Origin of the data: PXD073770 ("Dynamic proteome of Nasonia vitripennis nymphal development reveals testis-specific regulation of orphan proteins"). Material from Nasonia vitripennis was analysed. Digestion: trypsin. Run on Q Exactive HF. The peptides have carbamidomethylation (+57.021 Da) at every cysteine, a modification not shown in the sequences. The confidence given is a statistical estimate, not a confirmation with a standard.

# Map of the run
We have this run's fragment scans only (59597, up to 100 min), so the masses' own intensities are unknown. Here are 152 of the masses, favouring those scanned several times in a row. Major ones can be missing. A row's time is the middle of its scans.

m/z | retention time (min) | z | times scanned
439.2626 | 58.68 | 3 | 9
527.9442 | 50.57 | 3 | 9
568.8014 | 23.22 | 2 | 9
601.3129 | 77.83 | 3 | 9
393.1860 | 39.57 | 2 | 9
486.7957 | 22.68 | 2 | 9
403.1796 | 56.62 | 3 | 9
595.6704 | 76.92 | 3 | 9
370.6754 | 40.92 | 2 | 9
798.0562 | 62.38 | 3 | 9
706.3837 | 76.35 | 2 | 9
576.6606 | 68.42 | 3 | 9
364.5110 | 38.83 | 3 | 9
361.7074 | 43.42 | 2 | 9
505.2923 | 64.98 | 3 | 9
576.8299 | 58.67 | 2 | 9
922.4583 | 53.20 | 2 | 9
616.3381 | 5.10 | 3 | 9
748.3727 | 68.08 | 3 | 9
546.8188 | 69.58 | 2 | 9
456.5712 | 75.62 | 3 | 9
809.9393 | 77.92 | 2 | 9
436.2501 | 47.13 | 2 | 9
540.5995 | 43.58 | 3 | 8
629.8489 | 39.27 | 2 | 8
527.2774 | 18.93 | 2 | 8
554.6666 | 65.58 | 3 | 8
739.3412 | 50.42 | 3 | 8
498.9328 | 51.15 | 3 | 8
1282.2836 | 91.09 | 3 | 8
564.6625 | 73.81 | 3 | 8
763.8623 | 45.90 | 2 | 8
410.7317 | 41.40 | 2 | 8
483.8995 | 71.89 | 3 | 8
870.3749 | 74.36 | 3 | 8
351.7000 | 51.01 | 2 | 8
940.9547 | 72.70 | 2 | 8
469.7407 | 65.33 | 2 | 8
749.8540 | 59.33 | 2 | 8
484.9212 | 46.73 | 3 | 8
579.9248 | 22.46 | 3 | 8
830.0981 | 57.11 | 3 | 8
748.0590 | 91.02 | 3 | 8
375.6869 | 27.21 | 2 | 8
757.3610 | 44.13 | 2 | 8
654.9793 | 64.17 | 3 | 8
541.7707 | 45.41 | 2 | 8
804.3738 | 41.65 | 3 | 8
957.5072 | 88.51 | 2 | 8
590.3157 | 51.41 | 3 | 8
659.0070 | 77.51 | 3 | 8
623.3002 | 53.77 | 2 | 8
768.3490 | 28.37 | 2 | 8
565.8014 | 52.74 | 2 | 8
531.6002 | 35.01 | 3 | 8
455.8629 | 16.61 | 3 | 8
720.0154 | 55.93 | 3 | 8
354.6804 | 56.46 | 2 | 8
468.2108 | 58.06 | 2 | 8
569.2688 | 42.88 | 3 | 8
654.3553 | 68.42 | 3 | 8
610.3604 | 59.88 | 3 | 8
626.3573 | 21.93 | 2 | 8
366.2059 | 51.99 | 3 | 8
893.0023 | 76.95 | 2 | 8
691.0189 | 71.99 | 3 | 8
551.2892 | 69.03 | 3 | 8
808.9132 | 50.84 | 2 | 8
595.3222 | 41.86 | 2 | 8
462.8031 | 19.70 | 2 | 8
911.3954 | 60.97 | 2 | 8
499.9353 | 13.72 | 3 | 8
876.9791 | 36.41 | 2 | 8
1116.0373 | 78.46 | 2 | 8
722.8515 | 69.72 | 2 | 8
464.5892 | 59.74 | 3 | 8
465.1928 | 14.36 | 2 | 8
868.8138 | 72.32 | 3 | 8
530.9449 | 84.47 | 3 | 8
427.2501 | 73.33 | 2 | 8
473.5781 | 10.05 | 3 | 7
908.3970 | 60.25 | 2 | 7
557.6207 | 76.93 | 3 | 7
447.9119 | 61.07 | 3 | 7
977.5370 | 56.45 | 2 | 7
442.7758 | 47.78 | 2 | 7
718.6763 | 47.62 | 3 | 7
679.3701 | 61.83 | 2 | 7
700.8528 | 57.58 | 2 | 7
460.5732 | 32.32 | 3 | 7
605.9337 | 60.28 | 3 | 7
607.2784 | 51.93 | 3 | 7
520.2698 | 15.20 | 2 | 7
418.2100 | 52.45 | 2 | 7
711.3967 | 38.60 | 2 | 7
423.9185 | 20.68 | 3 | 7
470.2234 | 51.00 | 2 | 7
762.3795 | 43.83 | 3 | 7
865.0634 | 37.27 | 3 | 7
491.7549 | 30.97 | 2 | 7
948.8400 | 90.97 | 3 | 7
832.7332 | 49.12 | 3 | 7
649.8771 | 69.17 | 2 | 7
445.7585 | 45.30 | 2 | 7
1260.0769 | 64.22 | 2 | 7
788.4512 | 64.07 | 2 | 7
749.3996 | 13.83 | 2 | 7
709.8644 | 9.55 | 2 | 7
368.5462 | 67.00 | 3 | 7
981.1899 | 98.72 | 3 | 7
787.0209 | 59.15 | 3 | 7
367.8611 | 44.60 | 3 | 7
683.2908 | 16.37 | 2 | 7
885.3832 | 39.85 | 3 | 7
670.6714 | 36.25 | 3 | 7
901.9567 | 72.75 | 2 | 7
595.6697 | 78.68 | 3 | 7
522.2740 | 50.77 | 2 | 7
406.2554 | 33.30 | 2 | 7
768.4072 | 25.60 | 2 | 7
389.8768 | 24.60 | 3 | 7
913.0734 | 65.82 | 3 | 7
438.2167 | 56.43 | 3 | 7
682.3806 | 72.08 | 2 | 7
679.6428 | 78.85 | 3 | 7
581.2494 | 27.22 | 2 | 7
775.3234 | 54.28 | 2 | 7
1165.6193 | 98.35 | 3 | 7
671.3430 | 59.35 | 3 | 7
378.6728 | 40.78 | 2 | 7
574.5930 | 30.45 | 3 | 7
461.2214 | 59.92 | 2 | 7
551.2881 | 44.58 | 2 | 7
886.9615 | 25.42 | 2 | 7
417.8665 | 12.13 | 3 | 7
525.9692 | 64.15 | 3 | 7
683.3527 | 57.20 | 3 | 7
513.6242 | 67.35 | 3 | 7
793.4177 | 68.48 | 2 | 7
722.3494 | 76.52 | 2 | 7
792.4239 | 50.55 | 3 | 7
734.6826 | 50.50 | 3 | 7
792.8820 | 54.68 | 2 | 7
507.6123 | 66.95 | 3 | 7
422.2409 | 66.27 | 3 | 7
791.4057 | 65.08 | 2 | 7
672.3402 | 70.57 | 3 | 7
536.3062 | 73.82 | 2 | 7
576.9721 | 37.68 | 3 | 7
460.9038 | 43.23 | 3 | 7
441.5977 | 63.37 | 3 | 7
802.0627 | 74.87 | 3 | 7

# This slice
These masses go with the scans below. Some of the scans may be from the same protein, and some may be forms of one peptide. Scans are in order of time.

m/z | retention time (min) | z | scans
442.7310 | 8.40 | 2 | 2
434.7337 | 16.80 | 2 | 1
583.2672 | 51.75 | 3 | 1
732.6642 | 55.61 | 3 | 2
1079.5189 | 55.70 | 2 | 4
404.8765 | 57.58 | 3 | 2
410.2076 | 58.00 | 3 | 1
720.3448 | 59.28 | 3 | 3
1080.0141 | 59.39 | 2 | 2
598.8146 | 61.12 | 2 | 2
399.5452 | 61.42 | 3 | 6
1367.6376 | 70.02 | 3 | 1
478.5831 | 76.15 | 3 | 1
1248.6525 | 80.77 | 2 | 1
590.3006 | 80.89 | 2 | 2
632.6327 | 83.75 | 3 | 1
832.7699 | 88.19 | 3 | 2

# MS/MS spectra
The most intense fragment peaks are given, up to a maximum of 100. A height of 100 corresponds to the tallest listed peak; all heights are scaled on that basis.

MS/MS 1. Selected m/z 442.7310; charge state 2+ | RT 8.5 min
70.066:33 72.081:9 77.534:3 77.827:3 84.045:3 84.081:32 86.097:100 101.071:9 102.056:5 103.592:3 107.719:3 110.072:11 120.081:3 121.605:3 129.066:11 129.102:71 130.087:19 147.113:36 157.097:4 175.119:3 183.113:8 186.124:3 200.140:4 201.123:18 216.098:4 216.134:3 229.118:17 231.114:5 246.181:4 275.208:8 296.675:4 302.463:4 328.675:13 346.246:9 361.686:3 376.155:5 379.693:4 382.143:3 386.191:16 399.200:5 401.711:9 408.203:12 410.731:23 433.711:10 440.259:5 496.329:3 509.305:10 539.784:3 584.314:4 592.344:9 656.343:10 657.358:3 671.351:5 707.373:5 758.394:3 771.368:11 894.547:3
Labelled peaks: 84.081 = immonium K-NH3, 86.097 = immonium L/I, 129.102 = y1-H2O, 130.087 = y1-NH3, 147.113 = y1, 200.140 = internal AK, 201.123 = a2, 229.118 = b2, 275.208 = y2, 296.675 = y5-CH4SO++, 328.675 = y5++, 346.246 = y3, 376.155 = b3, 382.143 = internal M[Oxidation]YA, 386.191 = y6++, 410.731 = precursor-CH4SO++, 509.305 = y4, 592.344 = y5-CH4SO, 656.343 = y5, 707.373 = y6-CH4SO, 771.368 = y6
Candidate peptides:
#1 LDM[Oxidation]YAKK (very strong)

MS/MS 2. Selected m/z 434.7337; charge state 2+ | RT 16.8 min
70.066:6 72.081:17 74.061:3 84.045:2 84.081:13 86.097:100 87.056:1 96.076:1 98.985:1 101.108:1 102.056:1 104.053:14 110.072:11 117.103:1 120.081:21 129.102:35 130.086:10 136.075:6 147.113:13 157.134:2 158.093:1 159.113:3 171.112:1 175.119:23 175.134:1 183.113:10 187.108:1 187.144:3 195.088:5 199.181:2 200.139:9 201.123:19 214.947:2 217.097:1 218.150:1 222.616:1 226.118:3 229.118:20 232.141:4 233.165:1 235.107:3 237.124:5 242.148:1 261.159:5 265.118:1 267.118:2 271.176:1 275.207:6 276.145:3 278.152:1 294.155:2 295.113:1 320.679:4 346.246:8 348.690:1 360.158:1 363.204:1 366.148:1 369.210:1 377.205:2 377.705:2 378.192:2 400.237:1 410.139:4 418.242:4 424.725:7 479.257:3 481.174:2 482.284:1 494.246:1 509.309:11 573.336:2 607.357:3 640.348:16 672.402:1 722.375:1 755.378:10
Compared with scan 1, the neutral mass is about 15.99 Da lighter. The peaks in common include that scan's b2, y1, y2, y3 and y4. Moved by the same mass, divided by the ion's charge: that scan's b3 to 360.158, y5 to 640.348, y5++ to 320.679, y6 to 755.378, y6++ to 378.192.
Labelled peaks: 84.081 = immonium K-NH3, 86.097 = immonium L/I, 101.108 = immonium K, 104.053 = immonium M, 129.102 = y1-H2O, 130.086 = y1-NH3, 136.075 = immonium Y, 147.113 = y1, 200.139 = internal AK, 201.123 = a2, 229.118 = b2, 235.107 = internal YA, 267.118 = internal MY-CO, 275.207 = y2, 295.113 = internal MY, 320.679 = y5++, 346.246 = y3, 360.158 = b3, 363.204 = internal YAK, 366.148 = internal MYA, 378.192 = y6++, 410.139 = internal DMY, 481.174 = internal DMYA, 494.246 = internal MYAK, 509.309 = y4, 640.348 = y5, 755.378 = y6
Candidate peptides:
#1 LDMYAKK (very strong)

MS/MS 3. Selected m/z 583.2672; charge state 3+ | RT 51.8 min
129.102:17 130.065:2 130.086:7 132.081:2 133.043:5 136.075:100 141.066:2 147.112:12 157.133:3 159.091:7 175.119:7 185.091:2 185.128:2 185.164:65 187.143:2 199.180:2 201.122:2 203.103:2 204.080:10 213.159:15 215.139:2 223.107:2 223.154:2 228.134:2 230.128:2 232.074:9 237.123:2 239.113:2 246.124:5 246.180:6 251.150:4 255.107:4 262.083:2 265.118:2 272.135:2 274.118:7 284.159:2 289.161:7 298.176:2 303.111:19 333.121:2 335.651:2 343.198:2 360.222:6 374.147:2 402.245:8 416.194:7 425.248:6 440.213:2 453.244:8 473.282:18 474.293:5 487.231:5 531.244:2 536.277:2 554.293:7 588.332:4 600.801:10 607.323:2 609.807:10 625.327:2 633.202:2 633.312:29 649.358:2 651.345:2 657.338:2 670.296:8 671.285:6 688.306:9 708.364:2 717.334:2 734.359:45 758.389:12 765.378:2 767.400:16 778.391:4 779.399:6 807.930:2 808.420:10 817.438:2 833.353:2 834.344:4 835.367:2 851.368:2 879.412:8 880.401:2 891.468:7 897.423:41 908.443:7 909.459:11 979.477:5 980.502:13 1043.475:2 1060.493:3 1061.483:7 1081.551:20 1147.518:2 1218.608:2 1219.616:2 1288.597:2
Labelled peaks: 133.043 = a1, 136.075 = immonium Y, 157.133 = internal AI-CO, 175.119 = y1, 185.128 = internal AI, 204.080 = a2, 228.134 = internal IN, 232.074 = b2, 237.123 = internal YT-CO, 262.083 = internal TC, 265.118 = internal YT, 272.135 = y2-NH3, 289.161 = y2, 303.111 = b3, 333.121 = internal TCA, 402.245 = y3, 416.194 = b4, 440.213 = y7-H2O++, 473.282 = y4, 487.231 = b5, 633.312 = y5, 670.296 = b7-H2O, 671.285 = b7-NH3, 688.306 = b7, 717.334 = y6-NH3, 734.359 = y6, 833.353 = b8-H2O, 834.344 = b8-NH3, 851.368 = b8, 879.412 = y7-H2O, 880.401 = y7-NH3, 897.423 = y7, 1060.493 = y8, 1147.518 = y9
Candidate peptides:
#1 CAAIANSYYTCAINR (very strong)
Likely interfering peptide: LVTTLHTATGYDLNVK (3+, m/z 582.65): 147.112 = y1, 213.159 = b2, 246.180 = y2, 360.222 = y3, 588.332 = y5, 808.420 = y7, 909.459 = y8, 980.502 = y9, 1081.551 = y10, 1218.608 = y11

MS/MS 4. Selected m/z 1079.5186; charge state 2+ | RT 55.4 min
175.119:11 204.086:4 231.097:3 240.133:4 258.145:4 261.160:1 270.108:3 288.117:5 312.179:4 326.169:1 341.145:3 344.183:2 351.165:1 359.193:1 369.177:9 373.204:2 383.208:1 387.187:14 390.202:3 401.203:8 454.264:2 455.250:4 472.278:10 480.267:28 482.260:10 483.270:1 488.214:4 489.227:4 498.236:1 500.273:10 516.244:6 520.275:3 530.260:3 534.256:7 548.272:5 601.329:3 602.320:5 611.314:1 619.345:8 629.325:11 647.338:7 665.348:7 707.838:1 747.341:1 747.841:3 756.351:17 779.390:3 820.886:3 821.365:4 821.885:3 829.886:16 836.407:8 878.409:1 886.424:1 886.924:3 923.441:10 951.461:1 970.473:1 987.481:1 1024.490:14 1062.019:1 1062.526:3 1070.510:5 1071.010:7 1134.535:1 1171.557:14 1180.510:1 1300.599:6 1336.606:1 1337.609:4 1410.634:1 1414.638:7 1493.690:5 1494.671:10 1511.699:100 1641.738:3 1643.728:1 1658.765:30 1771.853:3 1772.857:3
Labelled peaks: 175.119 = y1, 231.097 = internal TE, 240.133 = b3-H2O, 258.145 = b3, 261.160 = internal IF, 270.108 = internal GTE-H2O, 288.117 = internal GTE, 312.179 = y2, 326.169 = internal TEI-H2O, 341.145 = internal PNE, 344.183 = internal TEI, 359.193 = a4, 369.177 = b4-H2O, 387.187 = b4, 390.202 = internal EIF, 401.203 = internal GTEI, 472.278 = a5, 480.267 = y4, 482.260 = b5-H2O, 488.214 = internal FPNE, 500.273 = b5, 619.345 = a6, 629.325 = b6-H2O, 647.338 = b6, 665.348 = y6, 747.341 = y14-H2O++, 747.841 = y14-NH3++, 756.351 = y14++, 779.390 = y7, 820.886 = y15-H2O++, 821.365 = y15-NH3++, 829.886 = y15++, 836.407 = y8, 886.424 = y16++, 923.441 = y9, 987.481 = b9, 1024.490 = y10, 1070.510 = precursor-H2O++, 1071.010 = precursor-NH3++, 1134.535 = b10, 1171.557 = y11, 1300.599 = y12, 1414.638 = y13, 1493.690 = b14, 1494.671 = y14-NH3, 1511.699 = y14, 1641.738 = y15-NH3, 1658.765 = y15, 1771.853 = y16, 1772.857 = y16 isotope
Candidate peptides:
#1 VGTEIFPNEFTSGNGQPAHR (very strong)

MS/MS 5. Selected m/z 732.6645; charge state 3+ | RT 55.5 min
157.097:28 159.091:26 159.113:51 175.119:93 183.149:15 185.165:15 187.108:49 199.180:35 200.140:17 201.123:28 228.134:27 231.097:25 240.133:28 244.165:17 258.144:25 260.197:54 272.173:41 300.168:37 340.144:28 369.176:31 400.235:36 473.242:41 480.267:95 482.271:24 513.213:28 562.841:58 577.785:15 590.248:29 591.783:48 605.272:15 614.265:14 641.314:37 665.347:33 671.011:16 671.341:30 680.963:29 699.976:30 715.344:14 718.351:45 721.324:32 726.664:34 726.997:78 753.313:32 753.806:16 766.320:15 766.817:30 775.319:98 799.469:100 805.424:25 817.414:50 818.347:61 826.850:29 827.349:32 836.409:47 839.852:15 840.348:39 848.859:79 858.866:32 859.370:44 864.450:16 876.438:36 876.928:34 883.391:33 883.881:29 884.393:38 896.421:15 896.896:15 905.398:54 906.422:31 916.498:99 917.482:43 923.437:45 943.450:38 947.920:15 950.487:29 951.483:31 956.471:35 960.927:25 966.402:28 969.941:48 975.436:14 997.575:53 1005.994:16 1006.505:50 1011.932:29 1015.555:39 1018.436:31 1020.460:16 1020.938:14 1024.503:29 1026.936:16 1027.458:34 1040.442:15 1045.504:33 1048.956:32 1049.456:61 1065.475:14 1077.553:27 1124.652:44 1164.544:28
Compared with scan 4, this peptide measures about 37.95 Da heavier. Recurring here: that scan's b3, y1, y4, y6, y8, y9 and y10. Shifted by that mass, divided by the ion's charge: scan 4's y14++ to 775.319, y15++ to 848.859, y16++ to 905.398.
Labelled peaks: 157.097 = b2, 175.119 = y1, 240.133 = b3-H2O, 258.144 = b3, 369.176 = b4-H2O, 480.267 = y4, 665.347 = y6, 726.664 = precursor-H2O+++, 726.997 = precursor-NH3+++, 766.320 = y14-H2O++, 766.817 = y14-NH3++, 775.319 = y14++, 836.409 = y8, 839.852 = y15-H2O++, 840.348 = y15-NH3++, 848.859 = y15++, 896.896 = y16-NH3++, 905.398 = y16++, 906.422 = y9-NH3, 923.437 = y9, 960.927 = y17-H2O++, 1011.932 = y18-NH3++, 1020.460 = y18++, 1024.503 = y10, 1040.442 = y19-NH3++, 1048.956 = y19++, 1049.456 = y19++ isotope
Candidate peptides:
#1 VGTEIFPNEFTSGNGQPAHR plus a calcium ion in place of two protons (+37.947 Da), site not determined (strong)

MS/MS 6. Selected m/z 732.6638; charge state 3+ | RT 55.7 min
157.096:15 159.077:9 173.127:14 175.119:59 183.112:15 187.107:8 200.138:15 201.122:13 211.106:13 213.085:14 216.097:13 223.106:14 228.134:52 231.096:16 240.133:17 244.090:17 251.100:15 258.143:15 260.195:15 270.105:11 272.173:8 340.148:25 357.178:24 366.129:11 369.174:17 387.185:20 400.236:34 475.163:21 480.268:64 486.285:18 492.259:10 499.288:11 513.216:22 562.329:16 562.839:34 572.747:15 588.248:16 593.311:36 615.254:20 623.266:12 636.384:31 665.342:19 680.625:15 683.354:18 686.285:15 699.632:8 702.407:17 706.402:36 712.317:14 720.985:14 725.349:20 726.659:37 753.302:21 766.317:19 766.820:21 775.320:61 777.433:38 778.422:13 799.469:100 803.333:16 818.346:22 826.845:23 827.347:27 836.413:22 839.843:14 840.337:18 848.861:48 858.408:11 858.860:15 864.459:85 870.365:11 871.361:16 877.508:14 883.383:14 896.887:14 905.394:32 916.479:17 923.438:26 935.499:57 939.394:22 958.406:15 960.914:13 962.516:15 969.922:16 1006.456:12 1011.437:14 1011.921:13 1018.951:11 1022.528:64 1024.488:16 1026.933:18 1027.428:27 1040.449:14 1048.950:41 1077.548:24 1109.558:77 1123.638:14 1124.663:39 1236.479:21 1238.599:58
Same precursor as scan 5 and at about the same time. Recurring here: that scan's y6, y8, y9, y10, y14++, y15++, y16++ and y19++.
Labelled peaks: 157.096 = b2, 175.119 = y1, 240.133 = b3-H2O, 258.143 = b3, 369.174 = b4-H2O, 387.185 = b4, 480.268 = y4, 665.342 = y6, 699.632 = y19+++, 726.659 = precursor-H2O+++, 766.317 = y14-H2O++, 766.820 = y14-NH3++, 775.320 = y14++, 836.413 = y8, 839.843 = y15-H2O++, 840.337 = y15-NH3++, 848.861 = y15++, 896.887 = y16-NH3++, 905.394 = y16++, 923.438 = y9, 960.914 = y17-H2O++, 969.922 = y17++, 1011.437 = b19++, 1011.921 = y18-NH3++, 1024.488 = y10, 1040.449 = y19-NH3++, 1048.950 = y19++
Candidate peptides:
#1 VGTEIFPNEFTSGNGQPAHR and a calcium ion in place of two protons (+37.947 Da), position not fixed by the fragments (strong)

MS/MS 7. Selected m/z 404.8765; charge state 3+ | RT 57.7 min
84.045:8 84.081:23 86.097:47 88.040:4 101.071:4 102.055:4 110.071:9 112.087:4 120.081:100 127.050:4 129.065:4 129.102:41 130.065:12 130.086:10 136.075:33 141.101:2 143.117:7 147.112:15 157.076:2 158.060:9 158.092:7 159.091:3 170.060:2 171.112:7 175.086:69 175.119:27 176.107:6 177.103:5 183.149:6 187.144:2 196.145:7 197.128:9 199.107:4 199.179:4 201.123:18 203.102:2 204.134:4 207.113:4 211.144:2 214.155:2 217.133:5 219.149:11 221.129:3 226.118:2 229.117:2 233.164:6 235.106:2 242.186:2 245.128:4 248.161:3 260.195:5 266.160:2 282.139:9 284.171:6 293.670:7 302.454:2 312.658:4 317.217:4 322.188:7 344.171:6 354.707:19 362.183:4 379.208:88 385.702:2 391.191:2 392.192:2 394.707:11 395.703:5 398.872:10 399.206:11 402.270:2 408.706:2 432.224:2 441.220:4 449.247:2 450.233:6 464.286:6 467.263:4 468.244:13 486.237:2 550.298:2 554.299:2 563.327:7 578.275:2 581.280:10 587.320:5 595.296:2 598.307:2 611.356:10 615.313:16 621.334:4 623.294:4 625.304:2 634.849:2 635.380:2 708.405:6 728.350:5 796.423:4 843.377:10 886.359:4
Labelled peaks: 84.045 = immonium Q-NH3, 84.081 = immonium K-NH3, 86.097 = immonium L/I, 88.040 = immonium D, 101.071 = a1, 112.087 = immonium R-NH3, 120.081 = immonium F, 158.092 = y1-NH3, 159.091 = immonium W, 175.119 = y1, 214.155 = a2, 242.186 = internal IK, 322.188 = y2, 362.183 = y3-NH3, 379.208 = y3, 398.872 = precursor-H2O+++, 399.206 = precursor-NH3+++, 408.706 = b6-H2O++, 467.263 = b4-H2O, 468.244 = b4-NH3, 486.237 = y7++, 581.280 = y4, 615.313 = b5-NH3, 728.350 = y5, 843.377 = y6
Candidate peptides:
#1 QIKDFW[Oxidation]GFR (strong)

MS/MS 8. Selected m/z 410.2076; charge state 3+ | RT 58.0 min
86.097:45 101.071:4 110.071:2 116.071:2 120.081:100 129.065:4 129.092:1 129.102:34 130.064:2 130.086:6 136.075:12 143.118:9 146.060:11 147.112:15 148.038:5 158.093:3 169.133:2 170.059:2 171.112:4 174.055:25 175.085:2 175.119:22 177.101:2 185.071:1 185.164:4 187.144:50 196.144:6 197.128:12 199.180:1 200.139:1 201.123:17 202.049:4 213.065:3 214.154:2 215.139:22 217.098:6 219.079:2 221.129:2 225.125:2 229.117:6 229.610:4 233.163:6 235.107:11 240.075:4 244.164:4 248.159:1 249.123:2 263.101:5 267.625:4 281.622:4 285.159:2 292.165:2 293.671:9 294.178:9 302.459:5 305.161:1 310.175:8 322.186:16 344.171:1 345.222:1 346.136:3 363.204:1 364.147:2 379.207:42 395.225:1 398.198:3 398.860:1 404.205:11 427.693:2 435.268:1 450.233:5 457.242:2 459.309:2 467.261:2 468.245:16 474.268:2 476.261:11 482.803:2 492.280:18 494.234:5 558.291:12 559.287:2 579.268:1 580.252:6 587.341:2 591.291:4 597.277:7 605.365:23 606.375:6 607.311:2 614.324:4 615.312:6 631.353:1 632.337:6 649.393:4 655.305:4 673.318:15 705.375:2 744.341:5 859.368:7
Compared with scan 7, this peptide measures about 15.99 Da heavier. Shared peaks include that scan's y1, y2 and y3. Shifted by that mass, divided by the ion's charge: scan 7's y4 to 597.277, y5 to 744.341, y6 to 859.368, y7++ to 494.234.
Labelled peaks: 86.097 = immonium L/I, 101.071 = a1, 120.081 = immonium F, 158.093 = y1-NH3, 175.119 = y1, 214.154 = a2, 225.125 = b2-NH3, 305.161 = y2-NH3, 322.186 = y2, 379.207 = y3, 404.205 = precursor-H2O+++, 467.261 = b4-H2O, 468.245 = b4-NH3, 494.234 = y7++, 579.268 = y4-H2O, 580.252 = y4-NH3, 597.277 = y4, 614.324 = b5-H2O, 615.312 = b5-NH3, 632.337 = b5, 744.341 = y5, 859.368 = y6
Candidate peptides:
#1 QIKDFW[Dioxidation]GFR (strong)

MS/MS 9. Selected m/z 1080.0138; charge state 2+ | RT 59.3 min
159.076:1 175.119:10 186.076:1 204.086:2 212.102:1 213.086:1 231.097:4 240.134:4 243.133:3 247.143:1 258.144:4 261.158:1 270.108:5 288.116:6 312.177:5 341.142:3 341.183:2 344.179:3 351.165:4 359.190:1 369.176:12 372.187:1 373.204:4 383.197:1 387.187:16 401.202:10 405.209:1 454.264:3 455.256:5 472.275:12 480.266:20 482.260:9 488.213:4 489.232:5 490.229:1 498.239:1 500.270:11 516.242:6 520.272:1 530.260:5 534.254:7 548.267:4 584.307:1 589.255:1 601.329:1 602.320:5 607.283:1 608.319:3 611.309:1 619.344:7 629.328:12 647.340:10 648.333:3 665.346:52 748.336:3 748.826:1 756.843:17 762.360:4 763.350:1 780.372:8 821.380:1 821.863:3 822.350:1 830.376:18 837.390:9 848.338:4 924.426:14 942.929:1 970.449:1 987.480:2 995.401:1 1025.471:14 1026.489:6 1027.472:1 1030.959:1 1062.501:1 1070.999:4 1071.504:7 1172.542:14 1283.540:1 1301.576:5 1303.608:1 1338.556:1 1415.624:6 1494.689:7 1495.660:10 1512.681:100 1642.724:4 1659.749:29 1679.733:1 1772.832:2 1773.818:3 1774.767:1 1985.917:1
Relative to scan 4, this peptide measures about 0.99 Da heavier. Shared peaks include that scan's b4, b5, b6, b9, y1, y2, y4 and y6. Shifted by that mass: scan 4's y7 to 780.372, y8 to 837.390, y9 to 924.426, y10 to 1025.471, y11 to 1172.542.
Labelled peaks: 159.076 = internal GT, 175.119 = y1, 212.102 = internal PN, 213.086 = internal TE-H2O, 231.097 = internal TE, 240.134 = b3-H2O, 243.133 = internal EI, 258.144 = b3, 261.158 = internal IF, 270.108 = internal GTE-H2O, 288.116 = internal GTE, 312.177 = y2, 341.142 = internal PNE, 344.179 = internal TEI, 359.190 = a4, 369.176 = b4-H2O, 387.187 = b4, 401.202 = internal GTEI, 472.275 = a5, 480.266 = y4, 482.260 = b5-H2O, 488.213 = internal FPNE, 500.270 = b5, 608.319 = y5, 619.344 = a6, 629.328 = b6-H2O, 647.340 = b6, 665.346 = y6, 748.336 = y14-NH3++, 756.843 = y14++, 763.350 = y7-NH3, 780.372 = y7, 821.380 = y15-H2O++, 821.863 = y15-NH3++, 830.376 = y15++, 837.390 = y8, 924.426 = y9, 942.929 = y17-NH3++, 970.449 = b9-NH3, 987.480 = b9, 1025.471 = y10, 1070.999 = precursor-H2O++, 1071.504 = precursor-NH3++, 1172.542 = y11, 1301.576 = y12, 1415.624 = y13, 1495.660 = y14-NH3, 1512.681 = y14, 1642.724 = y15-NH3, 1659.749 = y15, 1679.733 = b16, 1772.832 = y16
Candidate peptides:
#1 VGTEIFPNEFTSGN[Deamidated]GQPAHR (very strong)

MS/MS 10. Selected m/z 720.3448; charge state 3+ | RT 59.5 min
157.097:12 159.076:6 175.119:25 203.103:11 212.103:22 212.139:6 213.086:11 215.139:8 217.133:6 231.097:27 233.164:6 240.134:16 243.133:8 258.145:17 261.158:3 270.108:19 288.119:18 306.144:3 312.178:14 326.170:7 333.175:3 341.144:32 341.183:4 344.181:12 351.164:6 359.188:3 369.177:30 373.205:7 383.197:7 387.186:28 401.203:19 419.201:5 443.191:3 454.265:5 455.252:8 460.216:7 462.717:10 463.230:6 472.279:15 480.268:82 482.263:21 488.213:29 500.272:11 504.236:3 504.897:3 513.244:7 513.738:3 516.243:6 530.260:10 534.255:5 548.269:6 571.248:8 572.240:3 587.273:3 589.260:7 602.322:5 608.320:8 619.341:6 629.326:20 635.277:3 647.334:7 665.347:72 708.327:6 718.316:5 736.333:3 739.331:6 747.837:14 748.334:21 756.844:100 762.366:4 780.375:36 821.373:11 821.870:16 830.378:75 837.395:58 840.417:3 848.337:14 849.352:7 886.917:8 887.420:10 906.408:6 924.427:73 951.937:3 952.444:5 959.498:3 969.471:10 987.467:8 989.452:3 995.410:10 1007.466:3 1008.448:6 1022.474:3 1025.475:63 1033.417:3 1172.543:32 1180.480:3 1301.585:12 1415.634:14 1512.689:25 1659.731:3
Same neutral mass as scan 9, in a different charge state and at about the same time. Shared peaks include scan 9's y9, y10, y11, y12, y13, y14, y14++ and y15++.
Labelled peaks: 157.097 = b2, 159.076 = internal GT, 175.119 = y1, 203.103 = internal TE-CO, 212.103 = internal PN, 213.086 = internal TE-H2O, 215.139 = internal EI-CO, 231.097 = internal TE, 233.164 = internal IF-CO, 240.134 = b3-H2O, 243.133 = internal EI, 258.145 = b3, 261.158 = internal IF, 270.108 = internal GTE-H2O, 288.119 = internal GTE, 312.178 = y2, 326.170 = internal TEI-H2O, 333.175 = y6++, 341.144 = internal PNE, 344.181 = internal TEI, 369.177 = b4-H2O, 387.186 = b4, 401.203 = internal GTEI, 419.201 = y8++, 462.717 = y9++, 472.279 = a5, 480.268 = y4, 482.263 = b5-H2O, 488.213 = internal FPNE, 500.272 = b5, 504.236 = y10-H2O++, 513.244 = y10++, 589.260 = internal PNEFT, 608.320 = y5, 619.341 = a6, 629.326 = b6-H2O, 647.334 = b6, 665.347 = y6, 747.837 = y14-H2O++, 748.334 = y14-NH3++, 756.844 = y14++, 780.375 = y7, 821.373 = y15-H2O++, 821.870 = y15-NH3++, 830.378 = y15++, 837.395 = y8, 840.417 = b8-H2O, 886.917 = y16++, 887.420 = y16++ isotope, 906.408 = y9-H2O, 924.427 = y9, 969.471 = b9-H2O, 1007.466 = y10-H2O, 1008.448 = y10-NH3, 1025.475 = y10, 1172.543 = y11, 1301.585 = y12, 1415.634 = y13, 1512.689 = y14
Candidate peptides:
#1 VGTEIFPNEFTSGN[Deamidated]GQPAHR (very strong)

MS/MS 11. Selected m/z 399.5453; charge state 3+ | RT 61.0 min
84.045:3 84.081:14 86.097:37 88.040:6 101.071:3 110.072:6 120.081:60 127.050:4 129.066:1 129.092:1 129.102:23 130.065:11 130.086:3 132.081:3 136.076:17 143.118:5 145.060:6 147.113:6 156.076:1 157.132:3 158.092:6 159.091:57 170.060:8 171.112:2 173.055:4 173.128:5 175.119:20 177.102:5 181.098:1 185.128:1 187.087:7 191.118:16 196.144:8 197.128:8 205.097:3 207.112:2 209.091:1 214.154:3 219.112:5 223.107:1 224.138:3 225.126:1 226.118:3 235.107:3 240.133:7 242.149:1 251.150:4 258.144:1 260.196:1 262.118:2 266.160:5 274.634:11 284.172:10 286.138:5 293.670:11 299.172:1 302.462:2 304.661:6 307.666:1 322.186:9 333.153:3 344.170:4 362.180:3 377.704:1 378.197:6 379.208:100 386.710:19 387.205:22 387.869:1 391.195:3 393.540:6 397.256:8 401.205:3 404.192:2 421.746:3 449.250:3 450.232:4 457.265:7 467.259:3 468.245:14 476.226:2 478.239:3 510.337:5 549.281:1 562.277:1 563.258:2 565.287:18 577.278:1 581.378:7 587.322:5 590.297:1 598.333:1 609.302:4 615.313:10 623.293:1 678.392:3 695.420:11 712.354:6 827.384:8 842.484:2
Relative to scan 7, the neutral mass is about 15.99 Da lighter. Recurring here: that scan's y1, y2 and y3. Shifted by that mass, divided by the ion's charge: scan 7's y4 to 565.287, y5 to 712.354, y6 to 827.384, y7++ to 478.239.
Labelled peaks: 84.045 = immonium Q-NH3, 84.081 = immonium K-NH3, 86.097 = immonium L/I, 88.040 = immonium D, 101.071 = a1, 120.081 = immonium F, 158.092 = y1-NH3, 159.091 = immonium W, 175.119 = y1, 177.102 = internal GF-CO, 205.097 = internal GF, 214.154 = a2, 224.138 = b2-H2O, 225.126 = b2-NH3, 242.149 = b2, 274.634 = y4-NH3++, 307.666 = b5-H2O++, 322.186 = y2, 362.180 = y3-NH3, 379.208 = y3, 391.195 = internal KDF, 393.540 = precursor-H2O+++, 467.259 = b4-H2O, 468.245 = b4-NH3, 478.239 = y7++, 565.287 = y4, 577.278 = internal KDFW, 615.313 = b5-NH3, 712.354 = y5, 827.384 = y6
Candidate peptides:
#1 QIKDFWGFR (very strong)
Likely interfering peptide: DGLAFNAIIHK (3+, m/z 400.22): 147.113 = y1, 173.055 = b2, 284.172 = y2, 286.138 = b3, 397.256 = y3, 510.337 = y4, 581.378 = y5, 695.420 = y6, 842.484 = y7

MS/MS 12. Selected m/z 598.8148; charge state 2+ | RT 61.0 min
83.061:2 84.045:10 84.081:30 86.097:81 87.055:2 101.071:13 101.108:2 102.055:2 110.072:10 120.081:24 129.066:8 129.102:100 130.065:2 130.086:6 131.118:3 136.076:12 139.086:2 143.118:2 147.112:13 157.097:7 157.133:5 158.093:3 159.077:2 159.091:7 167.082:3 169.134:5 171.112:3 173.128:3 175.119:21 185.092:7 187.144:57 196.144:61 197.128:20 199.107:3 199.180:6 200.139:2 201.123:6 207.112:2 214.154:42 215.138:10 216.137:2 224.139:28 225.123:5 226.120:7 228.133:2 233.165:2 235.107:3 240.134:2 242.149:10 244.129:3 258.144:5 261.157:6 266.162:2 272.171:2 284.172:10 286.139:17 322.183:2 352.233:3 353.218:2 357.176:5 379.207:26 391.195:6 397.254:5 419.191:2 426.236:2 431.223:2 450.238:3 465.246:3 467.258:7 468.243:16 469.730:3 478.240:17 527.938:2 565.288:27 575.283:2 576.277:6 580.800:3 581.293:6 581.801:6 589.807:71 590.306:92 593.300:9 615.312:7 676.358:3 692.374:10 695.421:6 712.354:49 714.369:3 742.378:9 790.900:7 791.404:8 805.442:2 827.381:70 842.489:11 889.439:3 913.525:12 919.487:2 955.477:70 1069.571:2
Same neutral mass as scan 11, at another charge and at about the same time. Shared peaks include scan 11's b2, y1, y2, y3, y4, y5, y6 and y7++.
Labelled peaks: 84.045 = immonium Q-NH3, 84.081 = immonium K-NH3, 86.097 = immonium L/I, 101.071 = a1, 101.108 = immonium K, 120.081 = immonium F, 158.093 = y1-NH3, 159.091 = immonium W, 175.119 = y1, 214.154 = a2, 224.139 = b2-H2O, 225.123 = b2-NH3, 242.149 = b2, 244.129 = internal KD, 322.183 = y2, 352.233 = b3-H2O, 353.218 = b3-NH3, 379.207 = y3, 391.195 = internal KDF, 467.258 = b4-H2O, 468.243 = b4-NH3, 469.730 = y7-NH3++, 478.240 = y7++, 565.288 = y4, 589.807 = precursor-H2O++, 590.306 = precursor-H2O++ isotope, 615.312 = b5-NH3, 712.354 = y5, 827.381 = y6, 955.477 = y7
Candidate peptides:
#1 QIKDFWGFR (very strong)

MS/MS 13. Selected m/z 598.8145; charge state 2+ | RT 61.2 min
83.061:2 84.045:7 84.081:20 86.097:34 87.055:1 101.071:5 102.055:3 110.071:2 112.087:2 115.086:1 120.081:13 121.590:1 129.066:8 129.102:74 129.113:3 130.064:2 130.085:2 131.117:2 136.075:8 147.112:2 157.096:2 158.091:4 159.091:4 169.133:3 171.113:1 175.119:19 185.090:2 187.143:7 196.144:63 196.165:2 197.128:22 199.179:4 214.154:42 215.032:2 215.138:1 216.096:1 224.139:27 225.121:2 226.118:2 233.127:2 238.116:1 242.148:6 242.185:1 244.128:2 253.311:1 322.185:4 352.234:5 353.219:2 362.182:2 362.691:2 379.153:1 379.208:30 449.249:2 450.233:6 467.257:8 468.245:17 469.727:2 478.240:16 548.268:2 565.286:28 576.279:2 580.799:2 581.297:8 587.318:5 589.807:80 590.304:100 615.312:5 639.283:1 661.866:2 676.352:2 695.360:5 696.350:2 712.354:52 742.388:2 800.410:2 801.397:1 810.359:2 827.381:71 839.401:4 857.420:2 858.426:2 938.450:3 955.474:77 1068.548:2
Same neutral mass as scan 11, in a different charge state and at about the same time. Recurring here: scan 11's b2, y1, y2, y3, y4, y5, y6 and y7++.
Labelled peaks: 84.045 = immonium Q-NH3, 84.081 = immonium K-NH3, 86.097 = immonium L/I, 101.071 = a1, 112.087 = immonium R-NH3, 120.081 = immonium F, 129.113 = immonium R, 158.091 = y1-NH3, 159.091 = immonium W, 175.119 = y1, 214.154 = a2, 224.139 = b2-H2O, 225.121 = b2-NH3, 242.148 = b2, 242.185 = internal IK, 244.128 = internal KD, 322.185 = y2, 352.234 = b3-H2O, 353.219 = b3-NH3, 362.182 = y3-NH3, 379.208 = y3, 467.257 = b4-H2O, 468.245 = b4-NH3, 469.727 = y7-NH3++, 478.240 = y7++, 565.286 = y4, 589.807 = precursor-H2O++, 590.304 = precursor-NH3++, 615.312 = b5-NH3, 712.354 = y5, 800.410 = b6-H2O, 801.397 = b6-NH3, 810.359 = y6-NH3, 827.381 = y6, 857.420 = b7-H2O, 938.450 = y7-NH3, 955.474 = y7, 1068.548 = y8
Candidate peptides:
#1 QIKDFWGFR (very strong)

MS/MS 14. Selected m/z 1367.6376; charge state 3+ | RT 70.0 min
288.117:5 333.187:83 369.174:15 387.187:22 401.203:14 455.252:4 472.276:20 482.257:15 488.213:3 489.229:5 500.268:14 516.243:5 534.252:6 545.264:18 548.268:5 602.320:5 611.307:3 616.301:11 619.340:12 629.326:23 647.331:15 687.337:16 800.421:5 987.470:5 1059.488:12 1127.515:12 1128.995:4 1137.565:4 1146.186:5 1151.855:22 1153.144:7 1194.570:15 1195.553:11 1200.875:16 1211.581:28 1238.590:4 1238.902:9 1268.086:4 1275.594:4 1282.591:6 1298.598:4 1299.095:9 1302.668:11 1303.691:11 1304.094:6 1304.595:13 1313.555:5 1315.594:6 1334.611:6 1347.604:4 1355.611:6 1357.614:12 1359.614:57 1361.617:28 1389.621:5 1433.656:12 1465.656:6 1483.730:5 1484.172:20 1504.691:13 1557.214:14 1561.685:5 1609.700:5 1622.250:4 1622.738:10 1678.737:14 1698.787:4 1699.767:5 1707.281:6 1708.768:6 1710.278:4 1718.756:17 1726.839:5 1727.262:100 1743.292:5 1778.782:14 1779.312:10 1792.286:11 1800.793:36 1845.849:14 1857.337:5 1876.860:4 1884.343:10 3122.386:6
Labelled peaks: 288.117 = internal GTE, 333.187 = y3, 369.174 = b4-H2O, 387.187 = b4, 401.203 = internal GTEI, 472.276 = a5, 482.257 = y9++, 488.213 = internal FPNE, 500.268 = b5, 545.264 = y5, 616.301 = y6, 619.340 = a6, 629.326 = b6-H2O, 647.331 = b6, 687.337 = y7, 800.421 = y8, 987.470 = b9, 1127.515 = y20++, 1137.565 = y11, 1194.570 = y12, 1211.581 = y22++, 1275.594 = y23++, 1298.598 = b24++, 1299.095 = b24++ isotope, 1304.094 = y24++, 1304.595 = b12-H2O, 1357.614 = y13, 1361.617 = precursor-NH3+++, 1389.621 = y26++, 1504.691 = y14, 1557.214 = y29++, 1678.737 = b16, 1698.787 = y16, 1707.281 = b31++, 1718.756 = y32-NH3++, 1727.262 = y32++, 1792.286 = y33-NH3++, 1800.793 = y33++, 1845.849 = y17, 1857.337 = y34++, 1884.343 = b35++
Candidate peptides:
#1 VGTEIFPNEFTSGNGQPAHRDFGHFYGSSYIAAPDGTR via the M+1 peak (very strong)

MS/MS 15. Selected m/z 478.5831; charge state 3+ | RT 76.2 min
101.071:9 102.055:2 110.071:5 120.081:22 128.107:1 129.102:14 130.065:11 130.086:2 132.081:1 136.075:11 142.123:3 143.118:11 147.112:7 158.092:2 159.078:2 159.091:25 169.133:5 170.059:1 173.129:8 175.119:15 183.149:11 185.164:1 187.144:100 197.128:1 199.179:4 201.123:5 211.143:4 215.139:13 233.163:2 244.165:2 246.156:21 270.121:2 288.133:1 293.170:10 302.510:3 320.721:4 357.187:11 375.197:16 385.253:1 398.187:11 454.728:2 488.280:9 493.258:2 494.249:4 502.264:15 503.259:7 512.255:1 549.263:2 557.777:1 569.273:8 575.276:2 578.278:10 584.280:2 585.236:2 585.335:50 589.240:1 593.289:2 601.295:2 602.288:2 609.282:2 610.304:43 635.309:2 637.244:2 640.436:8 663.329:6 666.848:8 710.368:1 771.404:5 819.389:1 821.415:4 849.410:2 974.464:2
Labelled peaks: 102.055 = immonium E, 158.092 = y1-NH3, 159.091 = immonium W, 173.129 = internal LS-CO, 175.119 = y1, 183.149 = internal PI-CO, 187.144 = a2, 197.128 = b2-H2O, 201.123 = internal LS, 211.143 = internal PI, 215.139 = b2, 246.156 = y2, 293.170 = y5++, 357.187 = y3-H2O, 375.197 = y3, 488.280 = y4, 557.777 = y9-H2O++, 585.335 = y5, 601.295 = y10-H2O++, 610.304 = y10++, 663.329 = b6, 666.848 = y11++, 771.404 = y6, 821.415 = a7, 849.410 = b7
Candidate peptides:
#1 TLSEPIWPIEAR with a sodium ion in place of a proton (+21.982 Da) (unlocalised) (strong)

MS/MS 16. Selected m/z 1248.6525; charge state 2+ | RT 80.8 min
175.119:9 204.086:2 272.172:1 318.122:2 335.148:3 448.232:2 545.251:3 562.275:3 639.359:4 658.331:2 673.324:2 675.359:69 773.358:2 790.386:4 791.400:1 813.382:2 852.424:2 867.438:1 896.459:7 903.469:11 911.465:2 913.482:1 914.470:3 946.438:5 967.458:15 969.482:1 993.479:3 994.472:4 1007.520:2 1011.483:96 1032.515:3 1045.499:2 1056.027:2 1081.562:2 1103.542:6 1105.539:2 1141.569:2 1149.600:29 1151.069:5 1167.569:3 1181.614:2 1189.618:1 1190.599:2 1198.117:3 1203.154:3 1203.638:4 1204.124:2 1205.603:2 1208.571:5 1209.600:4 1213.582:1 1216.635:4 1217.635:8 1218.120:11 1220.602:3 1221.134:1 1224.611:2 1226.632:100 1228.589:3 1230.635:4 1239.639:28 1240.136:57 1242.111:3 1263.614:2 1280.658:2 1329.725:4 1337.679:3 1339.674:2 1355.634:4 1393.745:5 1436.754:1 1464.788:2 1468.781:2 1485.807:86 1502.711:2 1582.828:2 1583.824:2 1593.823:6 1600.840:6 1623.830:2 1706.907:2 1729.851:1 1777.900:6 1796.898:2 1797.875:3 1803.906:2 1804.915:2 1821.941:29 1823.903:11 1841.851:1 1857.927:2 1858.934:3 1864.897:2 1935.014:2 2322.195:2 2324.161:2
Labelled peaks: 175.119 = y1, 318.122 = y2-NH3, 335.148 = y2, 448.232 = y3, 545.251 = y4-NH3, 562.275 = y4, 639.359 = b6, 658.331 = y5-NH3, 675.359 = y5, 773.358 = y6-NH3, 790.386 = y6, 896.459 = b8, 903.469 = y7, 911.465 = b17++, 993.479 = b9-H2O, 994.472 = b9-NH3, 1007.520 = y17++, 1011.483 = b9, 1032.515 = y8, 1056.027 = y18-NH3++, 1081.562 = b20++, 1103.542 = y9, 1149.600 = y20++, 1167.569 = b11, 1189.618 = y21-NH3++, 1198.117 = y21++, 1216.635 = y10, 1239.639 = precursor-H2O++, 1240.136 = precursor-NH3++, 1263.614 = b12-NH3, 1280.658 = b12, 1329.725 = y11, 1393.745 = b13, 1464.788 = b14, 1468.781 = y13-NH3, 1485.807 = y13, 1582.828 = y14-H2O, 1583.824 = y14-NH3, 1593.823 = b15, 1600.840 = y14, 1706.907 = b16, 1729.851 = y15, 1803.906 = b17-H2O, 1804.915 = b17-NH3, 1821.941 = b17, 1857.927 = y16, 1858.934 = y16 isotope, 1935.014 = b18, 2322.195 = b21
Candidate peptides:
#1 TPGLNRQEDGVLIAEIDLNLCR (very strong)

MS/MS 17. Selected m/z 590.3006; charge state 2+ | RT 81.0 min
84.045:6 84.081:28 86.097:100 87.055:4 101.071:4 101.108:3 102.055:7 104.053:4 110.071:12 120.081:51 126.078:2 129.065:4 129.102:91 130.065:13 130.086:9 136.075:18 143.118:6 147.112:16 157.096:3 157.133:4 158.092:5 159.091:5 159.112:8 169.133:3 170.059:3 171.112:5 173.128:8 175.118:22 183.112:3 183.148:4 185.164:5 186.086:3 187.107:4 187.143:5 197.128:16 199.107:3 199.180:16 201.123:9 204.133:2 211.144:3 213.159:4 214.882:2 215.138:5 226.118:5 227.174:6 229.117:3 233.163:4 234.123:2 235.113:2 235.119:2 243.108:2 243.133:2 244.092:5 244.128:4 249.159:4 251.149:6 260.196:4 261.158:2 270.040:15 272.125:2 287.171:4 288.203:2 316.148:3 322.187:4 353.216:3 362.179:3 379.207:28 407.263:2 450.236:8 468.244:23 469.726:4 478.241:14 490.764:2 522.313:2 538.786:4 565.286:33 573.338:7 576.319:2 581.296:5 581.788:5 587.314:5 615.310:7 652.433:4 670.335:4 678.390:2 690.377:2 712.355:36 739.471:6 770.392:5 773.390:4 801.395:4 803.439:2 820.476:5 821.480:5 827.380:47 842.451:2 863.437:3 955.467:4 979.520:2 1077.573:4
Relative to scan 11, this peptide measures about 17.03 Da lighter. The peaks in common include that scan's y1, y2, y3, y4, y5, y6 and y7++.
Labelled peaks: 84.045 = a1, 84.081 = immonium K-NH3, 86.097 = immonium L/I, 101.071 = immonium Q, 101.108 = immonium K, 120.081 = immonium F, 158.092 = y1-NH3, 159.091 = immonium W, 175.118 = y1, 197.128 = a2, 244.128 = internal KD, 322.187 = y2, 353.216 = b3, 362.179 = y3-NH3, 379.207 = y3, 450.236 = b4-H2O, 468.244 = b4, 469.726 = y7-NH3++, 478.241 = y7++, 565.286 = y4, 581.296 = precursor-H2O++, 581.788 = precursor-NH3++, 587.314 = a5, 615.310 = b5, 712.355 = y5, 773.390 = a6, 801.395 = b6, 827.380 = y6, 955.467 = y7
Candidate peptides:
#1 [Gln->pyro-Glu]-QIKDFWGFR (very strong)

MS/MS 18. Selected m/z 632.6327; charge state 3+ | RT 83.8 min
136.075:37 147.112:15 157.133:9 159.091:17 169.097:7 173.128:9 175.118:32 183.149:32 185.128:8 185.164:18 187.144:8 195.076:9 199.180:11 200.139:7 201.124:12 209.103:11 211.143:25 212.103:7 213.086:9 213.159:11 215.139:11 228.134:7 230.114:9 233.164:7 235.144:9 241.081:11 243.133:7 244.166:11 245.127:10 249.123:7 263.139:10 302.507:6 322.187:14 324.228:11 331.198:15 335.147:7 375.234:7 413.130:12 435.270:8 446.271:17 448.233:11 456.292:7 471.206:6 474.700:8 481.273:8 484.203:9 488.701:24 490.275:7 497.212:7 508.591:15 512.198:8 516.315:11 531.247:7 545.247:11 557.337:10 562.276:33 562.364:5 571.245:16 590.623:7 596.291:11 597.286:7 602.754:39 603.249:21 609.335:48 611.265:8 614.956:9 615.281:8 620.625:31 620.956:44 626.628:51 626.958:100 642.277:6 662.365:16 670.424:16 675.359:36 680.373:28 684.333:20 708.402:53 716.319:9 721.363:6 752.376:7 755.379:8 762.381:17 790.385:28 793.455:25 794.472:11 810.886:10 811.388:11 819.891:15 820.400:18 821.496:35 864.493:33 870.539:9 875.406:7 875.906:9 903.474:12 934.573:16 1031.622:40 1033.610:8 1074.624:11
Compared with scan 16, this peptide measures about 600.41 Da lighter. Recurring here: that scan's y1, y2, y3, y4, y5, y6 and y7.
Labelled peaks: 175.118 = y1, 230.114 = a2, 241.081 = b2-NH3, 335.147 = y2, 413.130 = b4-NH3, 448.233 = y3, 508.591 = y13+++, 512.198 = b5-NH3, 545.247 = y4-NH3, 562.276 = y4, 571.245 = y9++, 626.628 = precursor-H2O+++, 626.958 = precursor-NH3+++, 675.359 = y5, 684.333 = y11++, 755.379 = b7, 762.381 = y13++, 790.385 = y6, 810.886 = y14-H2O++, 811.388 = y14-NH3++, 819.891 = y14++, 820.400 = y14++ isotope, 875.406 = y15-H2O++, 875.906 = y15-NH3++, 903.474 = y7
Candidate peptides:
#1 QEDGVLIAEIDLNLCR and a calcium ion in place of two protons (+37.947 Da), position not fixed by the fragments (strong)

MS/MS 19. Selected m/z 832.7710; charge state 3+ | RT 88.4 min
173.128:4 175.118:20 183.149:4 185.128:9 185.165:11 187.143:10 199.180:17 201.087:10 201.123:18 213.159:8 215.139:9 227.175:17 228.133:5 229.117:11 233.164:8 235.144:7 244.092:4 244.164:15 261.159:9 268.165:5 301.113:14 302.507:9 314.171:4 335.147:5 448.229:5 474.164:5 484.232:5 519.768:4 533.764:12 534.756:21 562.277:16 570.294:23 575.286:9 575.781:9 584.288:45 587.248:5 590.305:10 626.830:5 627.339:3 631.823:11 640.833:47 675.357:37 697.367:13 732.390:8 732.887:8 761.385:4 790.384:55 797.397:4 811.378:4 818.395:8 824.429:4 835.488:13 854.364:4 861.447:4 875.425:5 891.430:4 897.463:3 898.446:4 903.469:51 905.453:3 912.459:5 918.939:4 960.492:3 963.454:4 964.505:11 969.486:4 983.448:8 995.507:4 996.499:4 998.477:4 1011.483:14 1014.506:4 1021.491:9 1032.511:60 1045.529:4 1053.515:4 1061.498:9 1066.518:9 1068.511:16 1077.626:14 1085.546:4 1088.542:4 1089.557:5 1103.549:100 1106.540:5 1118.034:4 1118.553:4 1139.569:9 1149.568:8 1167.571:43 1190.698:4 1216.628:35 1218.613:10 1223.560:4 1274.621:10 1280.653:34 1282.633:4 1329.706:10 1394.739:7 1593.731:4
Same neutral mass as scan 16, in a different charge state, but 8 min later. Shared peaks include that scan's y4, y5, y6, y7, y8, y9, y10 and y11.
Labelled peaks: 175.118 = y1, 185.128 = internal IA, 185.165 = internal VL-CO, 199.180 = internal LI-CO, 201.087 = internal AE, 201.123 = internal ID-CO, 213.159 = internal VL, 227.175 = internal LI, 228.133 = a3, 229.117 = internal ID, 268.165 = internal PGL, 314.171 = internal IAE, 335.147 = y2, 448.229 = y3, 534.756 = b10++, 562.277 = y4, 575.286 = b11-H2O++, 575.781 = b11-NH3++, 584.288 = b11++, 631.823 = b12-H2O++, 640.833 = b12++, 675.357 = y5, 697.367 = b13++, 732.887 = b14++, 790.384 = y6, 903.469 = y7, 1011.483 = b9, 1014.506 = y8-H2O, 1032.511 = y8, 1068.511 = b10, 1085.546 = y9-H2O, 1103.549 = y9, 1139.569 = a11, 1149.568 = b11-H2O, 1167.571 = b11, 1216.628 = y10, 1280.653 = b12, 1329.706 = y11
Candidate peptides:
#1 TPGLNRQEDGVLIAEIDLNLCR (very strong)

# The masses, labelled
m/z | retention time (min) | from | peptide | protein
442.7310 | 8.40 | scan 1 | LDM[Oxidation]YAKK | Beta-ureidopropionase (A0A7M7G229)
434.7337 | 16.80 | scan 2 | LDMYAKK | Beta-ureidopropionase (A0A7M7G229)
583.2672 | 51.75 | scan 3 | CAAIANSYYTCAINR | Beta-ureidopropionase (A0A7M7G229)
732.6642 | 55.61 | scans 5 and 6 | VGTEIFPNEFTSGNGQPAHR with a calcium ion in place of two protons (+37.947 Da) (unlocalised) | Beta-ureidopropionase (A0A7M7G229)
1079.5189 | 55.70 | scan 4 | VGTEIFPNEFTSGNGQPAHR | Beta-ureidopropionase (A0A7M7G229)
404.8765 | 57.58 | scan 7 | QIKDFW[Oxidation]GFR | Beta-ureidopropionase (A0A7M7G229)
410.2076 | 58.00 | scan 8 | QIKDFW[Dioxidation]GFR | Beta-ureidopropionase (A0A7M7G229)
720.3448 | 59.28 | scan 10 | VGTEIFPNEFTSGN[Deamidated]GQPAHR | Beta-ureidopropionase (A0A7M7G229)
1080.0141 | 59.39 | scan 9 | VGTEIFPNEFTSGN[Deamidated]GQPAHR | Beta-ureidopropionase (A0A7M7G229)
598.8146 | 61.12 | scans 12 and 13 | QIKDFWGFR | Beta-ureidopropionase (A0A7M7G229)
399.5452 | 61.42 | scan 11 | QIKDFWGFR | Beta-ureidopropionase (A0A7M7G229)
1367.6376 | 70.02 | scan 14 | VGTEIFPNEFTSGNGQPAHRDFGHFYGSSYIAAPDGTR via the M+1 peak | Beta-ureidopropionase (A0A7M7G229)
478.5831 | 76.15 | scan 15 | TLSEPIWPIEAR plus a sodium ion in place of a proton (+21.982 Da), site not determined | Beta-ureidopropionase (A0A7M7G229)
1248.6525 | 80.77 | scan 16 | TPGLNRQEDGVLIAEIDLNLCR | Beta-ureidopropionase (A0A7M7G229)
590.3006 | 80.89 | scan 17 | [Gln->pyro-Glu]-QIKDFWGFR | Beta-ureidopropionase (A0A7M7G229)
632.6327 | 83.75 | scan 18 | QEDGVLIAEIDLNLCR with a calcium ion in place of two protons (+37.947 Da); the site is not settled | Beta-ureidopropionase (A0A7M7G229)
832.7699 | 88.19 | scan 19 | TPGLNRQEDGVLIAEIDLNLCR | Beta-ureidopropionase (A0A7M7G229)

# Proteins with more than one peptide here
- Scans 1, 2, 3, 4, 5, 6, 7, 8, 9, 10, 11, 12, 13, 14, 15, 16, 17, 18 and 19: 8 peptides of Beta-ureidopropionase (100114526, A0A7M7G229). These scans cover residues 266-361 and 366-372 of its 388 residues.